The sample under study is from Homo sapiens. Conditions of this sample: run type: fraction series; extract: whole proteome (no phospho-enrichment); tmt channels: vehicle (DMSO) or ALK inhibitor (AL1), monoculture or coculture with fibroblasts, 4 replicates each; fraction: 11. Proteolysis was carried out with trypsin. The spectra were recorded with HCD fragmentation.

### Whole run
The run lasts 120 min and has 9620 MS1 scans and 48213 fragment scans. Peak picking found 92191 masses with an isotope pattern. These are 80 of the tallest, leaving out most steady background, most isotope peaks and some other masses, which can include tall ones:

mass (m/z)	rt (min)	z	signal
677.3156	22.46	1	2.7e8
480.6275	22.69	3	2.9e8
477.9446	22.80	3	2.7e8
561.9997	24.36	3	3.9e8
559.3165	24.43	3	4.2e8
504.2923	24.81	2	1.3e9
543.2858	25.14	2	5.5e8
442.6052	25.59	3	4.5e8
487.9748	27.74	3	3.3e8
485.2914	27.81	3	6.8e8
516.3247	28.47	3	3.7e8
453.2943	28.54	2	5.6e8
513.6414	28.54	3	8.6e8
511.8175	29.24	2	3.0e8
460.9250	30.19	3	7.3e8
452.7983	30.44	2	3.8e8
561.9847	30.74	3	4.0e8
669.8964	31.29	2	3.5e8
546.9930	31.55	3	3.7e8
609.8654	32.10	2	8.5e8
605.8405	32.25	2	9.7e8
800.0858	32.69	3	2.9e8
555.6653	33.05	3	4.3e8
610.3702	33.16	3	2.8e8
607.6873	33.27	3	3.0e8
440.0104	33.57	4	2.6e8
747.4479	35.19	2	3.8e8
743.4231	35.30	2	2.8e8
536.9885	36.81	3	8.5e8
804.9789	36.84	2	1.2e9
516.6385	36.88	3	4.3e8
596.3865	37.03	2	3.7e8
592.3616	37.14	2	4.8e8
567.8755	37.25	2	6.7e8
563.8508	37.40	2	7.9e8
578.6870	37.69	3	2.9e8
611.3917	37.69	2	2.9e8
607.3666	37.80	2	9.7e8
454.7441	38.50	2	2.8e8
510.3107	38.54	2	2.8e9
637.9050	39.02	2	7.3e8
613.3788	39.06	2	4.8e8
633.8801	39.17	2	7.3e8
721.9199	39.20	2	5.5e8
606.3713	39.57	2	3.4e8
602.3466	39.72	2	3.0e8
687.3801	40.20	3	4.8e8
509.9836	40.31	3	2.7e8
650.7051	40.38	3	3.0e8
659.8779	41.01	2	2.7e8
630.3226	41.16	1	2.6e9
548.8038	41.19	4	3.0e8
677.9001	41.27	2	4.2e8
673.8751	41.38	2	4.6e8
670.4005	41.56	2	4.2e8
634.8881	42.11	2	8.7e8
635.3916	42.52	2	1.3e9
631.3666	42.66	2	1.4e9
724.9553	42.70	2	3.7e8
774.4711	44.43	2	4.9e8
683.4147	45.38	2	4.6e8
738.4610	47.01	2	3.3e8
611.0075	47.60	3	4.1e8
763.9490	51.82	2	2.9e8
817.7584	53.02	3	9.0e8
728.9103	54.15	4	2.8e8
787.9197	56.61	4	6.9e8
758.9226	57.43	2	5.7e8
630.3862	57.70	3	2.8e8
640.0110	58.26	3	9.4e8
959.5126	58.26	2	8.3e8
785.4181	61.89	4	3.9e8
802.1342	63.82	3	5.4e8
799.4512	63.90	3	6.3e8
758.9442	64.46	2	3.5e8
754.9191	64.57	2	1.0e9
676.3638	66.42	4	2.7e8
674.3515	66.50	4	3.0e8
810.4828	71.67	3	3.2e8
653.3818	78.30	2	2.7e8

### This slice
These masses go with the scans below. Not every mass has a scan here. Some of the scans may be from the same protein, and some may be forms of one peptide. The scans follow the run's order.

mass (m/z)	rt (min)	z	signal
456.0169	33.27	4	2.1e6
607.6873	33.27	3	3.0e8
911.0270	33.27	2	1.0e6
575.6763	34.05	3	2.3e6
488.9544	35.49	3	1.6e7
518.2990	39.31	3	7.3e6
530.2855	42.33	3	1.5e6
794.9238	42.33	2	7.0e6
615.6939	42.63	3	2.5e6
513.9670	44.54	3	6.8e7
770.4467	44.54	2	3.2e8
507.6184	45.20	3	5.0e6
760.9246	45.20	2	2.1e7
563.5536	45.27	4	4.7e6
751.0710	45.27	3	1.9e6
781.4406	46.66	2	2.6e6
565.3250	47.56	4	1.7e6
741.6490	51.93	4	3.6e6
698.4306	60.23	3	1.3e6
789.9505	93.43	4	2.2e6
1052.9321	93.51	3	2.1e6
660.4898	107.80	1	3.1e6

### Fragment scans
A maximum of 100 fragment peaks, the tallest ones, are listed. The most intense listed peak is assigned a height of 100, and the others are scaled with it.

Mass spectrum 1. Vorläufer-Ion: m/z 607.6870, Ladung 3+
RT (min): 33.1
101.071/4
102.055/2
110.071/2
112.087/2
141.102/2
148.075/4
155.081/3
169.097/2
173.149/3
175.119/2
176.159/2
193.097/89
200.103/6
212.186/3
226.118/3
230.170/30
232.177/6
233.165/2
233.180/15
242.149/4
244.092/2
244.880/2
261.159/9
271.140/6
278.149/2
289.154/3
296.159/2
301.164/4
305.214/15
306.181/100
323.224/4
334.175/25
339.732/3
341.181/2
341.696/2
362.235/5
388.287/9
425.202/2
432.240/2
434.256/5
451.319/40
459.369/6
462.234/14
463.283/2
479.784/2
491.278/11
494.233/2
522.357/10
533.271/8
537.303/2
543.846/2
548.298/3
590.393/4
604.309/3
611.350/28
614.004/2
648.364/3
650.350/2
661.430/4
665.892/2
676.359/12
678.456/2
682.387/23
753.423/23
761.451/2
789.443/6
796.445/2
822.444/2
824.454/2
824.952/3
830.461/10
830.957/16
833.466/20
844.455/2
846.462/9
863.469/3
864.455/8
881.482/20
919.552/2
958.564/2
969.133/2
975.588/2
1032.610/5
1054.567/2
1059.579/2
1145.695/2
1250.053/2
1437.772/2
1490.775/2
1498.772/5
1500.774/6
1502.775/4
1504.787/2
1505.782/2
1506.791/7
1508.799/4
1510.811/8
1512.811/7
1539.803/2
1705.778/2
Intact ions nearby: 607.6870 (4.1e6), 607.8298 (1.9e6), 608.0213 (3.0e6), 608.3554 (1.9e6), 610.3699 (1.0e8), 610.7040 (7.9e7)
Marked peaks: 451.319 is y1 +K[+304.2071], 522.357 is y2 +A, 678.456 is y3 +R, 339.732 is y3^2+, 975.588 is y6 +PAE, 1032.610 is y7 +G, 1145.695 is y8 +L, 665.892 is y10^2+ +GQ, 362.235 is b1 +[+304.2071]-G, 491.278 is b2 +E, 548.298 is b3 +G, 676.359 is b4 +Q, 789.443 is b5 +L, 846.462 is b6 +G, 650.350 is b10^2+, 661.430 is y3-NH3, 958.564 is y6-NH3, 479.784 is y6-NH3^2+, 463.283 is a2, 648.364 is a4, 761.451 is a5, 101.071 is imm. Q, 102.055 is imm. E, 112.087 is imm. R-NH3, 305.214 is tag ion
Peptide: [+304.2071]-GEGQLGPAERAK[+304.2071] (0.99)
Source protein: Elongation factor 2 (EEF2, P13639)

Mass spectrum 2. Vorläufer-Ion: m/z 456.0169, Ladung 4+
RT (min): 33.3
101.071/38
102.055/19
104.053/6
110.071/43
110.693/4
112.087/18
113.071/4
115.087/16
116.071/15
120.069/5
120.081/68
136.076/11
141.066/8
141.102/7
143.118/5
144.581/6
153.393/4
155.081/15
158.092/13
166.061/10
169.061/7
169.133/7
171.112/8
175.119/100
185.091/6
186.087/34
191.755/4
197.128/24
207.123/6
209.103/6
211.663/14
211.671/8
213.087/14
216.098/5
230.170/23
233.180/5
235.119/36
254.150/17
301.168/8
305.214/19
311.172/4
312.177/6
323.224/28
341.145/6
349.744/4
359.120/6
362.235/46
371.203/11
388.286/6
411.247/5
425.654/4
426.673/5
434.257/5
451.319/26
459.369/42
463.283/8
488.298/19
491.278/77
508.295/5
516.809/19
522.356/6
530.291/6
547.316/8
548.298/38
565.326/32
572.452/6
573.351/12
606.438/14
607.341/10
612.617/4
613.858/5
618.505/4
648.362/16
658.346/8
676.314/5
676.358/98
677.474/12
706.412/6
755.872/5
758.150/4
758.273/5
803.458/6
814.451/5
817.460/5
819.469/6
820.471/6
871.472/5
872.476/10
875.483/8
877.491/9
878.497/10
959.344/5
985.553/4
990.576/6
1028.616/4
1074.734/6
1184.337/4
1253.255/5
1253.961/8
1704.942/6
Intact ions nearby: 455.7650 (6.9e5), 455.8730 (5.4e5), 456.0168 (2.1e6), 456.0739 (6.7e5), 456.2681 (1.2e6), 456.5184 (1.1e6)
The same neutral mass as scan 1, in a different charge state and at about the same time. Shared peaks include scan 1's b1, b2, b3, b4, y1 and y2.
Marked peaks: 451.319 is y1 +K[+304.2071], 522.356 is y2 +A, 488.298 is y6^2+, 516.809 is y7^2+ +G, 573.351 is y8^2+ +L, 362.235 is b1 +[+304.2071]-G, 491.278 is b2 +E, 548.298 is b3 +G, 676.358 is b4 +Q, 508.295 is y7-NH3^2+, 530.291 is b3-H2O, 658.346 is b4-H2O, 463.283 is a2, 648.362 is a4, 101.071 is imm. Q, 102.055 is imm. E, 112.087 is imm. R-NH3, 305.214 is tag ion
Peptide: [+304.2071]-GEGQLGPAERAK[+304.2071] (0.99)
Source protein: Elongation factor 2 (EEF2, P13639)

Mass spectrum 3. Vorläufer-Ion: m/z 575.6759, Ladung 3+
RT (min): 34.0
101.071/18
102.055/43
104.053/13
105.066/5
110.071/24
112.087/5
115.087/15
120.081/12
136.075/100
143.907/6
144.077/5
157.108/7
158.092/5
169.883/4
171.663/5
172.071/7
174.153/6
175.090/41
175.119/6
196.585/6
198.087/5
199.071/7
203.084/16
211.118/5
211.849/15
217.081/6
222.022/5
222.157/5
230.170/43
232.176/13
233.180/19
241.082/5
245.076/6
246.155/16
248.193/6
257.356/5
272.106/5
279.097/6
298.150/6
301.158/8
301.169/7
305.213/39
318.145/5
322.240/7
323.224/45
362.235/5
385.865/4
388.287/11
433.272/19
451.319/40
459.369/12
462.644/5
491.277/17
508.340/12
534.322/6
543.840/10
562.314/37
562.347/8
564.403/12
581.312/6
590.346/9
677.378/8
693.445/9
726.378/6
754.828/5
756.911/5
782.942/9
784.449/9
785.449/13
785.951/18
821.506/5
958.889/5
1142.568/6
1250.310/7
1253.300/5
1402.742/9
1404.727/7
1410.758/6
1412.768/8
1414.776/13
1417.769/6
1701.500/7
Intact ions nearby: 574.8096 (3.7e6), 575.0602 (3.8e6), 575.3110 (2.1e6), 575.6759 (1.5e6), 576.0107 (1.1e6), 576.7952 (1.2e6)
Marked peaks: 451.319 is y1 +K[+304.2071], 564.403 is y2 +L, 693.445 is y3 +E, 821.506 is y4 +Q, 362.235 is b1 +[+304.2071]-G, 491.277 is b2 +E, 590.346 is b3 +V, 677.378 is b4 +S, 581.312 is b8^2+, 562.347 is a3, 101.071 is imm. Q, 102.055 is imm. E, 112.087 is imm. R-NH3, 305.213 is tag ion
Peptide: [+304.2071]-GEVSARQELK[+304.2071] (0.90)
Source protein: Elongation factor 2 (EEF2, P13639)

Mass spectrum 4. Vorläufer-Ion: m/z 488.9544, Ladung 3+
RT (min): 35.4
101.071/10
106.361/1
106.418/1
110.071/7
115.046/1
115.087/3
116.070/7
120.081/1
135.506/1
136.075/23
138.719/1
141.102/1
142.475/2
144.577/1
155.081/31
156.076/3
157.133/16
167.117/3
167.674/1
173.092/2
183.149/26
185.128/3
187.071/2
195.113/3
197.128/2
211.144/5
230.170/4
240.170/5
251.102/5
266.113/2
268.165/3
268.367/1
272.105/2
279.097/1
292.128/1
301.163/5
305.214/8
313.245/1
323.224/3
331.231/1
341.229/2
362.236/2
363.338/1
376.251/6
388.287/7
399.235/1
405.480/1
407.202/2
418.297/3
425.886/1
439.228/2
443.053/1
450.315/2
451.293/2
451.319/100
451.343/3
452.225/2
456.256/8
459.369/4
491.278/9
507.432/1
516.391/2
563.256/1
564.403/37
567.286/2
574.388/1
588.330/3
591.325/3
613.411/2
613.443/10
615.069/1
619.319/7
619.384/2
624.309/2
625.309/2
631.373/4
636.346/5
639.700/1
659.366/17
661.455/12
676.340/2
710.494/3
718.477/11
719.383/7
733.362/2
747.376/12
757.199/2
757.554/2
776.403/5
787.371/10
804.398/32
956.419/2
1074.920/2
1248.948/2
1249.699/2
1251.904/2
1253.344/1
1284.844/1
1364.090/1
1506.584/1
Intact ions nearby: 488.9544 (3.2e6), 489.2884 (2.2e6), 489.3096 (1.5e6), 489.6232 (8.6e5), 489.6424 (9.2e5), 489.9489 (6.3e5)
Marked peaks: 451.319 is y1 +K[+304.2071], 564.403 is y2 +L, 661.455 is y3 +P, 331.231 is y3^2+, 718.477 is y4 +G, 185.128 is b2 +AI, 341.229 is b3 +R, 456.256 is b4 +D, 619.319 is b5 +Y, 747.376 is b6 +Q, 804.398 is b7 +G, 167.117 is b2-H2O, 439.228 is b4-NH3, 787.371 is b7-NH3, 157.133 is a2, 591.325 is a5, 719.383 is a6, 776.403 is a7, 155.081 is int GP, 183.149 is int PL-CO, 211.144 is int PL, 251.102 is int DY-CO, 268.165 is int GPL, 279.097 is int DY, 292.128 is int YQ, 563.256 is int RDYQ, 101.071 is imm. Q, 136.075 is imm. Y, 305.214 is tag ion
Peptide: AIRDYQGPLK[+304.2071] (0.99)
Source protein: ATP-citrate synthase (ACLY, P53396)

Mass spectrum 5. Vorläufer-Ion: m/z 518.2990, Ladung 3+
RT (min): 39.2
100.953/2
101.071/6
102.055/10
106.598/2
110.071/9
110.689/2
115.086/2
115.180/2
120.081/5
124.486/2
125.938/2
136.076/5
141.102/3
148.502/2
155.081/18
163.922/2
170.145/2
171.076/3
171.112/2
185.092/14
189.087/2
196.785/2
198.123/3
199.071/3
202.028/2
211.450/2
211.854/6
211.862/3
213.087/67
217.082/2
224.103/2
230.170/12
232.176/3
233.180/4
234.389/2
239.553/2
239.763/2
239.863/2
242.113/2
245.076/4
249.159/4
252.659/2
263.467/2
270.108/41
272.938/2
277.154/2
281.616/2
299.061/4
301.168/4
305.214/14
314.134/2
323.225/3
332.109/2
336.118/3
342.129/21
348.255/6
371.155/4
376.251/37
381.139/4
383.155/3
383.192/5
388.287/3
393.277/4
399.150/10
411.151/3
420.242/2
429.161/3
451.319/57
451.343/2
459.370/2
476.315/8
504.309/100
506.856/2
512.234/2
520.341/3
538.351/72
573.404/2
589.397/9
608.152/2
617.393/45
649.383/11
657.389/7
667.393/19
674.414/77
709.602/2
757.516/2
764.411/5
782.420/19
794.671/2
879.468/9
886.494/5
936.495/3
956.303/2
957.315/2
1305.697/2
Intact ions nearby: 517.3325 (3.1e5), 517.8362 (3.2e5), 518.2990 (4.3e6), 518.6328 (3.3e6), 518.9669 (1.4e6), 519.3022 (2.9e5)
Marked peaks: 451.319 is y1 +K[+304.2071], 538.351 is y2 +S, 667.393 is y3 +E, 782.420 is y4 +D, 879.468 is y5 +P, 936.495 is y6 +G, 376.251 is b1 +[+304.2071]-A, 504.309 is b2 +Q, 617.393 is b3 +L, 674.414 is b4 +G, 886.494 is b6 +PD, 520.341 is y2-H2O, 649.383 is y3-H2O, 764.411 is y4-H2O, 657.389 is b4-NH3, 348.255 is a1, 476.315 is a2, 589.397 is a3, 155.081 is int GP, 171.112 is int LG, 185.092 is int PD-CO, 189.087 is int ES-CO, 199.071 is int ES-H2O, 213.087 is int PD, 217.082 is int ES, 245.076 is int DE, 270.108 is int GPD, 332.109 is int DES, 342.129 is int PDE, 383.192 is int LGPD, 399.150 is int GPDE, 429.161 is int PDES, 101.071 is imm. Q, 102.055 is imm. E, 305.214 is tag ion
Peptide: [+304.2071]-AQLGPDESK[+304.2071] (0.99)
Source protein: Histidine--tRNA ligase, cytoplasmic (HARS1, P12081)

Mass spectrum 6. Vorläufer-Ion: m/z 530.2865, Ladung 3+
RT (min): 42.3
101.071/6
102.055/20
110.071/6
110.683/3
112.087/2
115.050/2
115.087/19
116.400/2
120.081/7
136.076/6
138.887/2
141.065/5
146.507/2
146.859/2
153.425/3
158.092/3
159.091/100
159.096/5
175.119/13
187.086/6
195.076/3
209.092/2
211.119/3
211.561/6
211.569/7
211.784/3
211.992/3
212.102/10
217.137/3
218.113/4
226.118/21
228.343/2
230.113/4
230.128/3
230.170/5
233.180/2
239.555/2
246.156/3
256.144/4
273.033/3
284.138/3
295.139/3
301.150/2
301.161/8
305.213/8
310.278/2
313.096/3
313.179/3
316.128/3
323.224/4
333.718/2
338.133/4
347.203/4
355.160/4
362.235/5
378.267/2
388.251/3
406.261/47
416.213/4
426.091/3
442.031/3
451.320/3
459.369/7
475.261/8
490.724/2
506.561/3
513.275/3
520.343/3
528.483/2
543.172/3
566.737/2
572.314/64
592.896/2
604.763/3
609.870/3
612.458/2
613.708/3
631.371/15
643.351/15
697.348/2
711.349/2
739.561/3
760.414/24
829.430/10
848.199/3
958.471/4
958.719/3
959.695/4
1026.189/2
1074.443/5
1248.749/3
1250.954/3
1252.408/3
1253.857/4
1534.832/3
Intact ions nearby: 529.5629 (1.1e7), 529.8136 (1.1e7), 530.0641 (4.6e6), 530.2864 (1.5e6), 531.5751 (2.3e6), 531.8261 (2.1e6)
Marked peaks: 175.119 is y1 +R, 246.156 is y2 +A, 347.203 is y3 +T, 475.261 is y4 +Q, 572.314 is y5 +P, 643.351 is y6 +A, 829.430 is y7 +W, 958.471 is y8 +E, 406.261 is b1 +[+304.2071]-T, 631.371 is b3 +PQ, 760.414 is b4 +E, 158.092 is y1-NH3, 378.267 is a1, 212.102 is int QT-H2O, 226.118 is int PQ, 230.113 is int QT, 301.150 is int QTA, 316.128 is int EW, 355.160 is int PQE, 101.071 is imm. Q, 102.055 is imm. E, 112.087 is imm. R-NH3, 159.091 is imm. W, 305.213 is tag ion
Peptide: [+304.2071]-TPQEWAPQTAR (0.99)
Source protein: Torsin-1A-interacting protein 1 (TOR1AIP1, Q5JTV8)

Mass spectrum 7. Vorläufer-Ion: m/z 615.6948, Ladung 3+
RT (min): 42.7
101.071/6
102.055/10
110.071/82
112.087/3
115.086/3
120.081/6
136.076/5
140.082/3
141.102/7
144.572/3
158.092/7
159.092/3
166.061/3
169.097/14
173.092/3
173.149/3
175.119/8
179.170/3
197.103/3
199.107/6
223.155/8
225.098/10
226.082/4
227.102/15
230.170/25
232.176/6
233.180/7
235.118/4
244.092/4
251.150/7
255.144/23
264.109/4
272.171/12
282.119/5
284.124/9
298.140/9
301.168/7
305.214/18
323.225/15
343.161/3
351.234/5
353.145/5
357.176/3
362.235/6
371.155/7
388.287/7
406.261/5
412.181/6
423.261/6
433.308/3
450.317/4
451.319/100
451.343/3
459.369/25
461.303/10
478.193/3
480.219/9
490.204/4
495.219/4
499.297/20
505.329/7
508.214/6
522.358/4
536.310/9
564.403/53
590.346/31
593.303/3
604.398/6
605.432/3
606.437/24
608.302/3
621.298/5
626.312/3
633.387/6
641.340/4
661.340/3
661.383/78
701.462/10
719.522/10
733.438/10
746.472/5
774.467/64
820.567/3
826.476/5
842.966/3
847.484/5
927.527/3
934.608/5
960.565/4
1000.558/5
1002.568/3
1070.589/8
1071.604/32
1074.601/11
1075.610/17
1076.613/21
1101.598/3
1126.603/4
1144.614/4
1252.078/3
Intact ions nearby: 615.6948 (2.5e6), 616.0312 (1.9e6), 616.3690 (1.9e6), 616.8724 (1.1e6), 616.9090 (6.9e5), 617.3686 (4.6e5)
Marked peaks: 451.319 is y1 +K[+304.2071], 564.403 is y2 +I, 701.462 is y3 +H, 351.234 is y3^2+, 423.261 is y5^2+ +GS, 1071.604 is y7 +PE, 536.310 is y7^2+, 362.235 is b1 +[+304.2071]-G, 461.303 is b2 +V, 590.346 is b3 +E, 661.383 is b4 +A, 774.467 is b5 +I, 1000.558 is b7 +PE, 1144.614 is b9 +GS, 641.340 is b10^2+ +H, 1126.603 is b9-H2O, 433.308 is a2, 633.387 is a4, 746.472 is a5, 197.103 is int SH-CO, 199.107 is int PE-CO, 223.155 is int HI-CO, 225.098 is int SH, 227.102 is int PE, 251.150 is int HI, 264.109 is int GSH-H2O, 282.119 is int GSH, 284.124 is int PEG, 371.155 is int PEGS, 508.214 is int PEGSH, 621.298 is int PEGSHI, 102.055 is imm. E, 110.071 is imm. H, 305.214 is tag ion
Peptide: [+304.2071]-GVEAIPEGSHIK[+304.2071] (0.99)
Source protein: Mesoderm induction early response protein 1 (MIER1, Q8N108)

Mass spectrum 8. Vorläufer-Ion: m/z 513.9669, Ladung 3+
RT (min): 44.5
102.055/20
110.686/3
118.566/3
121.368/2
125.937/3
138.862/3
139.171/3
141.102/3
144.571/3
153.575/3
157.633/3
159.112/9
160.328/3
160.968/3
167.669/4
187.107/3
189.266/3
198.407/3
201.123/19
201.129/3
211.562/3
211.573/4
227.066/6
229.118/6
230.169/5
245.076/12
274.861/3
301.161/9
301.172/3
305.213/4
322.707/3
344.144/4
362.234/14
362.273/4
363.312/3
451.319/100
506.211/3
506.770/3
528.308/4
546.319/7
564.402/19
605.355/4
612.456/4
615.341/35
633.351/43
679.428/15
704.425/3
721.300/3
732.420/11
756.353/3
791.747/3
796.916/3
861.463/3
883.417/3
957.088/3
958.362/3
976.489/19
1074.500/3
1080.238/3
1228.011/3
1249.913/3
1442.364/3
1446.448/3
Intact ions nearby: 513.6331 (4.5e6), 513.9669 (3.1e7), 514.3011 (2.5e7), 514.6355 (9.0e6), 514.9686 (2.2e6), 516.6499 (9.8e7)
Marked peaks: 451.319 is y1 +K[+304.2071], 564.402 is y2 +I, 679.428 is y3 +D, 362.234 is b1 +[+304.2071]-G, 546.319 is b3 +PS, 633.351 is b4 +S, 732.420 is b5 +V, 861.463 is b6 +E, 976.489 is b7 +D, 528.308 is b3-H2O, 615.341 is b4-H2O, 605.355 is a4, 704.425 is a5, 159.112 is int SV-CO, 187.107 is int SV, 201.123 is int VE-CO, 227.066 is int ED-H2O, 229.118 is int VE, 245.076 is int ED, 344.144 is int VED, 102.055 is imm. E, 305.213 is tag ion
Peptide: [+304.2071]-GPSSVEDIK[+304.2071] (0.99)
Source protein: Nucleophosmin (NPM1, P06748)

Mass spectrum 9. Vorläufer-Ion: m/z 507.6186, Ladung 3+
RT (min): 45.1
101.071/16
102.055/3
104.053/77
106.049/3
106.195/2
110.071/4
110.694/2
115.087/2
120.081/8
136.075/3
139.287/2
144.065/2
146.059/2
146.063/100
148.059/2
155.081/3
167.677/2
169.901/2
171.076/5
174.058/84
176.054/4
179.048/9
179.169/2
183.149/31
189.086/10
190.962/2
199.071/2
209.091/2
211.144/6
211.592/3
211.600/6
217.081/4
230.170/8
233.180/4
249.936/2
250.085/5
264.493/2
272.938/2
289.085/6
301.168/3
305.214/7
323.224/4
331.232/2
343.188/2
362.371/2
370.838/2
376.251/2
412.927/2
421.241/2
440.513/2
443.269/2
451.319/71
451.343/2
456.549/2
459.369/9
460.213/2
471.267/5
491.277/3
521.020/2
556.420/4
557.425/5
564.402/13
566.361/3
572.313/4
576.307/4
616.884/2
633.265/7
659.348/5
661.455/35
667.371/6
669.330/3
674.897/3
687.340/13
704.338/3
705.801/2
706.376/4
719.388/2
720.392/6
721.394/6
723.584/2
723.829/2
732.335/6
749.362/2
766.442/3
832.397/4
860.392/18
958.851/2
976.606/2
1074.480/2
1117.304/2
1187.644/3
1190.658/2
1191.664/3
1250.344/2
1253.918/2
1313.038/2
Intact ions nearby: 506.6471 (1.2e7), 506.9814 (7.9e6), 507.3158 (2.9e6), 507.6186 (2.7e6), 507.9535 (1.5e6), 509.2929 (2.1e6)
Marked peaks: 451.319 is y1 +K[+304.2071], 564.402 is y2 +I, 661.455 is y3 +P, 331.232 is y3^2+, 566.361 is y7^2+, 616.884 is y8^2+ +T, 174.058 is b1 +[+42.0106]-M, 289.085 is b2 +D, 633.265 is b5 +TSR, 732.335 is b6 +V, 860.392 is b7 +Q, 146.063 is a1, 704.338 is a6, 832.397 is a7, 171.076 is int TS-H2O, 183.149 is int PI-CO, 189.086 is int TS, 199.071 is int DT-H2O, 211.144 is int PI, 217.081 is int DT, 460.213 is int DTSR, 471.267 is int SRVQ, 101.071 is imm. Q, 104.053 is imm. M, 305.214 is tag ion
Peptide: [+42.0106]-MDTSRVQPIK[+304.2071] (0.99)
Source protein: Small ribosomal subunit protein eS28 (RPS28, P62857)

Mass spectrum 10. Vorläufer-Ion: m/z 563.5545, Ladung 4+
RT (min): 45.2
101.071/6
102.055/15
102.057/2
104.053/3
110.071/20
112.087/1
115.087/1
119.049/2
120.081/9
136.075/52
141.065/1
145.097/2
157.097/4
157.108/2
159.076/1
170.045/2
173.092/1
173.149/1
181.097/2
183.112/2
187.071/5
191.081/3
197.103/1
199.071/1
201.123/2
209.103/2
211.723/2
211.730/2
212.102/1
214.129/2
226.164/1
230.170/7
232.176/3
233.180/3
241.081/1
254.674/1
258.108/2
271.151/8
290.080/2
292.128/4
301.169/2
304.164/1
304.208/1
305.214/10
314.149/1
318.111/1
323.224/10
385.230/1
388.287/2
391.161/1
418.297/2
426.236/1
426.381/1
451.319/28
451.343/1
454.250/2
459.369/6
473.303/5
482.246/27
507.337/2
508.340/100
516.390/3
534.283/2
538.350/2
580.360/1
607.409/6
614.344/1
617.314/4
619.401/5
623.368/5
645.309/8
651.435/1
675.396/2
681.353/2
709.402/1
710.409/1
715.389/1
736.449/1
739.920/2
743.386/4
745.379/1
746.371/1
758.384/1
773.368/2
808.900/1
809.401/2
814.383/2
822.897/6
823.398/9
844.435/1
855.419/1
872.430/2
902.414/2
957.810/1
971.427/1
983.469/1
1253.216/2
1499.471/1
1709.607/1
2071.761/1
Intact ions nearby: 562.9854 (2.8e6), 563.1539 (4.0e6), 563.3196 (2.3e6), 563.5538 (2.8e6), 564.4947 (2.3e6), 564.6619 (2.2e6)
Marked peaks: 451.319 is y1 +K[+304.2071], 226.164 is y1^2+, 508.340 is y2 +G, 254.674 is y2^2+, 607.409 is y3 +V, 304.208 is y3^2+, 736.449 is y4 +E, 675.396 is y10^2+, 739.920 is y11^2+ +E, 214.129 is b2 +RG, 271.151 is b3 +G, 482.246 is b5 +PN, 645.309 is b6 +Y, 773.368 is b7 +Q, 902.414 is b8 +E, 822.897 is b15^2+, 872.430 is b16^2+ +V, 454.250 is y6-NH3^2+, 197.103 is b2-NH3, 814.383 is b15-NH3^2+, 617.314 is a6, 157.097 is int VG, 159.076 is int EG-CO, 187.071 is int EG, 212.102 is int PN, 258.108 is int QE, 292.128 is int YQ, 318.111 is int MGE, 101.071 is imm. Q, 102.055 is imm. E, 104.053 is imm. M, 112.087 is imm. R-NH3, 136.075 is imm. Y, 305.214 is tag ion, 823.398 is b15^2+ isotope
Peptide: RGGPNYQEGLRVMGEVGK[+304.2071] (0.99)
Source protein: ATP-citrate synthase (ACLY, P53396)

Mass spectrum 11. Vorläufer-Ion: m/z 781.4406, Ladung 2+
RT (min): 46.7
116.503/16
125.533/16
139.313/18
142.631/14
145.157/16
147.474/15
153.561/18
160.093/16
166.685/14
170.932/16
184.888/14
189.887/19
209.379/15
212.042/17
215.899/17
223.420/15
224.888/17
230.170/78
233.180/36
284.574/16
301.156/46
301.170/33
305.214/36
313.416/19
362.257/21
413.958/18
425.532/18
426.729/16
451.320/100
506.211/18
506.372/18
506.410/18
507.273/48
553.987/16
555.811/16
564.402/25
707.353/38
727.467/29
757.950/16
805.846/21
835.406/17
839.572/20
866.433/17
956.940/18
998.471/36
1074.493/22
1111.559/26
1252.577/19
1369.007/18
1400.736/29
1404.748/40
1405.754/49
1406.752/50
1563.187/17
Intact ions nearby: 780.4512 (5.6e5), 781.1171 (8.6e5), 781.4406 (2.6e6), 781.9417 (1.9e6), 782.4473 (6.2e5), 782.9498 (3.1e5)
Marked peaks: 451.320 is y1 +K[+304.2071], 564.402 is y2 +L, 727.467 is y3 +Y, 507.273 is b2 +[+304.2071]-SD, 707.353 is b4 +AE, 835.406 is b5 +Q, 998.471 is b6 +Y, 1111.559 is b7 +L, 305.214 is tag ion
Peptide: [+304.2071]-SDAEQYLK[+304.2071] (0.99)
Source protein: Exocyst complex component 5 (EXOC5, O00471)

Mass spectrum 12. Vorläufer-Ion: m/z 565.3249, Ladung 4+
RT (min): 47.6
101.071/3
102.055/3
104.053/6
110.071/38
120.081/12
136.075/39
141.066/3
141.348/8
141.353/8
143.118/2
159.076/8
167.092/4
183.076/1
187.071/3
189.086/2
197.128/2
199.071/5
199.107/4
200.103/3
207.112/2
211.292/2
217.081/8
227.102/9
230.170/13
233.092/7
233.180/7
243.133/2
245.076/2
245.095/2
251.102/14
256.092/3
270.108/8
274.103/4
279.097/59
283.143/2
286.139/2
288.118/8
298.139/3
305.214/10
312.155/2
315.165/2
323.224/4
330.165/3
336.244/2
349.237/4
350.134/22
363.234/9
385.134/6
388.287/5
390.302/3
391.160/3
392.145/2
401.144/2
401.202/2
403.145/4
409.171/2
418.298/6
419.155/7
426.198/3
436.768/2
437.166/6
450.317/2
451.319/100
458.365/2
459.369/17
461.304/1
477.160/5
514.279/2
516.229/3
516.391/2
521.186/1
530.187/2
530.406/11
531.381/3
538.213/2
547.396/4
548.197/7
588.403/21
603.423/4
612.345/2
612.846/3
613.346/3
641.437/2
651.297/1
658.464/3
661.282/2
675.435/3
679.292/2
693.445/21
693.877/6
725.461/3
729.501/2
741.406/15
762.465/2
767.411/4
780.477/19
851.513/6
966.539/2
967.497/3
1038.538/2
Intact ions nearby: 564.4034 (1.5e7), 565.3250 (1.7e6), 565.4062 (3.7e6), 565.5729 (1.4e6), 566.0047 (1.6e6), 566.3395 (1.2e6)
Marked peaks: 451.319 is y1 +K[+304.2071], 612.345 is y8^2+, 693.877 is y9^2+ +Y, 767.411 is y10^2+ +F, 418.298 is b1 +[+304.2071]-I, 531.381 is b2 +I, 588.403 is b3 +G, 725.461 is b4 +H, 363.234 is b4^2+, 436.768 is b5^2+ +F, 390.302 is a1, 101.071 is imm. Q, 104.053 is imm. M, 110.071 is imm. H, 120.081 is imm. F, 136.075 is imm. Y, 305.214 is tag ion, 612.846 is y8^2+ isotope, 613.346 is y8^2+ 2nd isotope
Peptide: [+304.2071]-IIGHFYASQMAQRK[+304.2071] (0.99)
Source protein: Insulin-like growth factor 2 mRNA-binding protein 1 (IGF2BP1, Q9NZI8)

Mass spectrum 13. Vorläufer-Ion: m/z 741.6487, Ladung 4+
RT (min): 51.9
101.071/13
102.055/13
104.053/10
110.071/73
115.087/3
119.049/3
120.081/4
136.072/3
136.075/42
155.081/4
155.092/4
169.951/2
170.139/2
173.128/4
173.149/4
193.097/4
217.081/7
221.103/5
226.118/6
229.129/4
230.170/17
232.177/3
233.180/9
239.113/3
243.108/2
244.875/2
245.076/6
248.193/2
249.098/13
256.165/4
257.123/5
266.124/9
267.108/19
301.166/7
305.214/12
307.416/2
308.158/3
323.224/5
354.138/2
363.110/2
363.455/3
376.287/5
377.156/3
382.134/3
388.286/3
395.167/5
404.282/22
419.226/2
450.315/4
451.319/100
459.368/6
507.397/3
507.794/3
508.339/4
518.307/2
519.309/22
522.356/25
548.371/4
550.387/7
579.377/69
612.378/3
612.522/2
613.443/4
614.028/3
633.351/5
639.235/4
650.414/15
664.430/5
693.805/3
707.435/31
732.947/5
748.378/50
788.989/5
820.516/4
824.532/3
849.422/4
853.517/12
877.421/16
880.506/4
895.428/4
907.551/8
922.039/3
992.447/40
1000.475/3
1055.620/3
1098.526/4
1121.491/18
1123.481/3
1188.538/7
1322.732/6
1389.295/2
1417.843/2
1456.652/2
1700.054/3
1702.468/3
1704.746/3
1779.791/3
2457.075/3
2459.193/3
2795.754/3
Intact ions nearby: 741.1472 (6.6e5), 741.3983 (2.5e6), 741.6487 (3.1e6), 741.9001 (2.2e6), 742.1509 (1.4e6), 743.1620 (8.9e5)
Marked peaks: 451.319 is y1 +K[+304.2071], 522.356 is y2 +A, 579.377 is y3 +G, 650.414 is y4 +A, 707.435 is y5 +G, 820.516 is y6 +L, 907.551 is y7 +S, 788.989 is y13^2+, 404.282 is b1 +[+304.2071]-V, 519.309 is b2 +D, 633.351 is b3 +N, 748.378 is b4 +D, 877.421 is b5 +E, 992.447 is b6 +N[+0.9840], 1121.491 is b7 +E, 693.805 is b9^2+ +HQ, 376.287 is a1, 849.422 is a5, 217.081 is int DE-CO, 239.113 is int EH-CO, 245.076 is int DE, 249.098 is int EH-H2O, 257.123 is int GAGA, 266.124 is int HQ, 267.108 is int EH, 377.156 is int EHQ-H2O, 382.134 is int N[+0.9840]EH, 395.167 is int EHQ, 101.071 is imm. Q, 102.055 is imm. E, 110.071 is imm. H, 305.214 is tag ion
Peptide: [+304.2071]-VDNDEN[+0.9840]EHQLSLRTVSLGAGAK[+304.2071] picked at isotope +1 (0.90)
Source protein: Nucleophosmin (NPM1, P06748)

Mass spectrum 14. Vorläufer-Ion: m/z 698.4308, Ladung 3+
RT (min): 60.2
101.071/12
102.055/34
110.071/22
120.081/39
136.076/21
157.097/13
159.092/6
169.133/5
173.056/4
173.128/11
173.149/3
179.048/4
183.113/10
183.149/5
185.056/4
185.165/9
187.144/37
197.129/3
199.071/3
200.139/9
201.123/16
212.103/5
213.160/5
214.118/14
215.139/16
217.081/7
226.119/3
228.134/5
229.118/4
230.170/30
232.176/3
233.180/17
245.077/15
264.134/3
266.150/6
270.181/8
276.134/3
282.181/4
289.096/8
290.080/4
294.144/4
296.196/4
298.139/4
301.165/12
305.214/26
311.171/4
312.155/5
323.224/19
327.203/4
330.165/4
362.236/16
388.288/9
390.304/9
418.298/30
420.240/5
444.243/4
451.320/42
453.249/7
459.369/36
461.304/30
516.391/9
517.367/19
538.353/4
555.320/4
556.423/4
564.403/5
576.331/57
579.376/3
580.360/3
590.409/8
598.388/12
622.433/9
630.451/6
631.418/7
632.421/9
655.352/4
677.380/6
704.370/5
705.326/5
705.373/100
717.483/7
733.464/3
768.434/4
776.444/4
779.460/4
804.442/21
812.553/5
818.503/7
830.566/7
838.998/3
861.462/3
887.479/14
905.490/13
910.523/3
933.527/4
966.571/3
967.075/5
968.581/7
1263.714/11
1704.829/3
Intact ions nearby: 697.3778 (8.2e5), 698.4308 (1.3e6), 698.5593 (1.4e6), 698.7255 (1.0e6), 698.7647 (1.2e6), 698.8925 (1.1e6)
Marked peaks: 451.320 is y1 +K[+304.2071], 538.353 is y2 +S, 1263.714 is y8, 418.298 is b1 +[+304.2071]-L, 517.367 is b2 +V, 630.451 is b3 +L, 717.483 is b4 +S, 830.566 is b5 +L, 812.553 is b5-H2O, 390.304 is a1, 305.214 is tag ion
Peptide: [+304.2071]-LVLSLPVNVRC[+57.0215]SK[+304.2071] (0.90)
Source protein: DBH-like monooxygenase protein 1 (MOXD1, Q6UVY6)

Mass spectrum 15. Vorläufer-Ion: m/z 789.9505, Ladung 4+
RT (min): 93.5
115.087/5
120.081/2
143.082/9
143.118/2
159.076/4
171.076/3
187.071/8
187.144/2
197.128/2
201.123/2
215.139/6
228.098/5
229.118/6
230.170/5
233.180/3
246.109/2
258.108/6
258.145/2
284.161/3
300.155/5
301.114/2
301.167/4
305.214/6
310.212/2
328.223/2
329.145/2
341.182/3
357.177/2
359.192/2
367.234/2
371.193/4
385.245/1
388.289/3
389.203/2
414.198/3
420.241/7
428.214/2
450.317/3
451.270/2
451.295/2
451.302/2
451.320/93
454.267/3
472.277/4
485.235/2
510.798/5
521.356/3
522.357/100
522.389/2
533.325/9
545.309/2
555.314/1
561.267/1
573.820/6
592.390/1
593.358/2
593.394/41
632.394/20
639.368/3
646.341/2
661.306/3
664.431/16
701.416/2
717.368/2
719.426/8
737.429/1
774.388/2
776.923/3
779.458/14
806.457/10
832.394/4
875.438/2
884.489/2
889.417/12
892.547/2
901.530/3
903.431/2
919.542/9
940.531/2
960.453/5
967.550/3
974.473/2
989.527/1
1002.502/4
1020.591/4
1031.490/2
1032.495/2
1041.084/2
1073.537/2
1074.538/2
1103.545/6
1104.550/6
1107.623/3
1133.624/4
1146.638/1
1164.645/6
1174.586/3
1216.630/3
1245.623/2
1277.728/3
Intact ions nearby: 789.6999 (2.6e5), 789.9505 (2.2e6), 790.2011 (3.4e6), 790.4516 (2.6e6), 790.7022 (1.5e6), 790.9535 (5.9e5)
Marked peaks: 451.320 is y1 +K[+304.2071], 522.357 is y2 +A, 593.394 is y3 +A, 664.431 is y4 +A, 779.458 is y5 +D, 892.547 is y6 +L, 776.923 is y13^2+, 940.531 is y16^2+ +LTI, 420.241 is b1 +[+304.2071]-D, 533.325 is b2 +L, 632.394 is b3 +V, 719.426 is b4 +S, 806.457 is b5 +S, 919.542 is b6 +L, 1020.591 is b7 +T, 1107.623 is b8 +S, 1164.645 is b9 +G, 1277.728 is b10 +L, 701.416 is b4-H2O, 901.530 is b6-H2O, 1146.638 is b9-H2O, 115.087 is int AA-CO, 143.082 is int AA, 159.076 is int DA-CO, 187.071 is int DA, 187.144 is int LT-CO, 197.128 is int LT-H2O, 201.123 is int SL, 215.139 is int LT, 228.098 is int TSG-H2O, 229.118 is int LD, 246.109 is int TSG, 258.108 is int DAA, 258.145 is int SGL, 300.155 is int ALD, 310.212 is int LLT-H2O, 328.223 is int LLT, 329.145 is int DAAA, 357.177 is int GALD, 359.192 is int LTSG, 371.193 is int ALDA, 385.245 is int GLLT, 389.203 is int SSLT, 120.081 is imm. F, 305.214 is tag ion
Peptide: [+304.2071]-DLVSSLTSGLLTIGDRFGGALDAAAK[+304.2071] (0.99)
Source protein: ATP-citrate synthase (ACLY, P53396)

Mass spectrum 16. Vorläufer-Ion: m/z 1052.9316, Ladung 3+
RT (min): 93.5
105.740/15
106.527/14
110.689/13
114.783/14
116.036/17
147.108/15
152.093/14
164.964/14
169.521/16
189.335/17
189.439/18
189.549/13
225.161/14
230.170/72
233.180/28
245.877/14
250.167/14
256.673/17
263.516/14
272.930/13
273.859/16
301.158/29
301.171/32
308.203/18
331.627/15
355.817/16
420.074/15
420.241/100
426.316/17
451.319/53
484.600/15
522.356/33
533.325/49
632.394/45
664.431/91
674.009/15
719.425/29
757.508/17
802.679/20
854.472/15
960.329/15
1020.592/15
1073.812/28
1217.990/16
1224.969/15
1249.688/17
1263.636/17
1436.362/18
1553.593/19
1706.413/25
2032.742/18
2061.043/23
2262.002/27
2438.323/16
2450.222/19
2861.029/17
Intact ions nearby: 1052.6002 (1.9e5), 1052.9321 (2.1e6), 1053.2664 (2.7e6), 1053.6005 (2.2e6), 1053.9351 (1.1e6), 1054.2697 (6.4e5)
Same neutral mass as scan 15, at another charge and at about the same time. Shared peaks include scan 15's b1, b2, b3, b4, b7, y1, y2 and y4.
Marked peaks: 451.319 is y1 +K[+304.2071], 522.356 is y2 +A, 664.431 is y4 +AA, 420.241 is b1 +[+304.2071]-D, 533.325 is b2 +L, 632.394 is b3 +V, 719.425 is b4 +S, 1020.592 is b7 +SLT
Peptide: [+304.2071]-DLVSSLTSGLLTIGDRFGGALDAAAK[+304.2071] (0.90)
Source protein: ATP-citrate synthase (ACLY, P53396)

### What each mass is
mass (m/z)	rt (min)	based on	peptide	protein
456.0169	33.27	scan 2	[+304.2071]-GEGQLGPAERAK[+304.2071]	EEF2
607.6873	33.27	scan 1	[+304.2071]-GEGQLGPAERAK[+304.2071]	EEF2
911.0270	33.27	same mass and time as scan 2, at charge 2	[+304.2071]-GEGQLGPAERAK[+304.2071]	EEF2
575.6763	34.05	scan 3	[+304.2071]-GEVSARQELK[+304.2071]	EEF2
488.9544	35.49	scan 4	AIRDYQGPLK[+304.2071]	ACLY
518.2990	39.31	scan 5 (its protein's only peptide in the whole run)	[+304.2071]-AQLGPDESK[+304.2071]	HARS1 (rests on one peptide)
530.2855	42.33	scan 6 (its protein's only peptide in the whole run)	[+304.2071]-TPQEWAPQTAR	TOR1AIP1 (rests on one peptide)
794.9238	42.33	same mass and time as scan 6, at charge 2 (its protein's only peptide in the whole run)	[+304.2071]-TPQEWAPQTAR	TOR1AIP1 (rests on one peptide)
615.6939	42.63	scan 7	[+304.2071]-GVEAIPEGSHIK[+304.2071]	MIER1
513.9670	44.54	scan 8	[+304.2071]-GPSSVEDIK[+304.2071]	NPM1
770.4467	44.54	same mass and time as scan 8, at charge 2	[+304.2071]-GPSSVEDIK[+304.2071]	NPM1
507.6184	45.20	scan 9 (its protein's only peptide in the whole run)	[+42.0106]-MDTSRVQPIK[+304.2071]	RPS28 (rests on one peptide)
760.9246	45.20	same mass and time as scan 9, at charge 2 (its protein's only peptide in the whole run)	[+42.0106]-MDTSRVQPIK[+304.2071]	RPS28 (rests on one peptide)
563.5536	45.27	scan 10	RGGPNYQEGLRVMGEVGK[+304.2071]	ACLY
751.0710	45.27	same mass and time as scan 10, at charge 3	RGGPNYQEGLRVMGEVGK[+304.2071]	ACLY
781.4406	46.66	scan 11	[+304.2071]-SDAEQYLK[+304.2071]	EXOC5
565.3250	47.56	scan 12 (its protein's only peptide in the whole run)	[+304.2071]-IIGHFYASQMAQRK[+304.2071]	IGF2BP1 (rests on one peptide)
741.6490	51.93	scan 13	[+304.2071]-VDNDEN[+0.9840]EHQLSLRTVSLGAGAK[+304.2071] picked at isotope +1	NPM1
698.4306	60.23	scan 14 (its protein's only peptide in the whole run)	[+304.2071]-LVLSLPVNVRC[+57.0215]SK[+304.2071]	MOXD1 (rests on one peptide)
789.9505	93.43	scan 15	[+304.2071]-DLVSSLTSGLLTIGDRFGGALDAAAK[+304.2071]	ACLY
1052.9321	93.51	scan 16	[+304.2071]-DLVSSLTSGLLTIGDRFGGALDAAAK[+304.2071]	ACLY
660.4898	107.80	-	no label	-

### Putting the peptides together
- Scans 1, 2 and 3: 2 peptides of Elongation factor 2 (EEF2, P13639). These scans cover residues 240-251 and 620-629 of its 858 residues.
- Scans 4, 10, 15 and 16: 3 peptides of ATP-citrate synthase (ACLY, P53396). These scans cover residues 360-369, 379-396 and 919-944 of its 1101 residues.
- Scans 8 and 13: 2 peptides of Nucleophosmin (NPM1, P06748). These scans cover residues 33-54 and 240-248 of its 294 residues.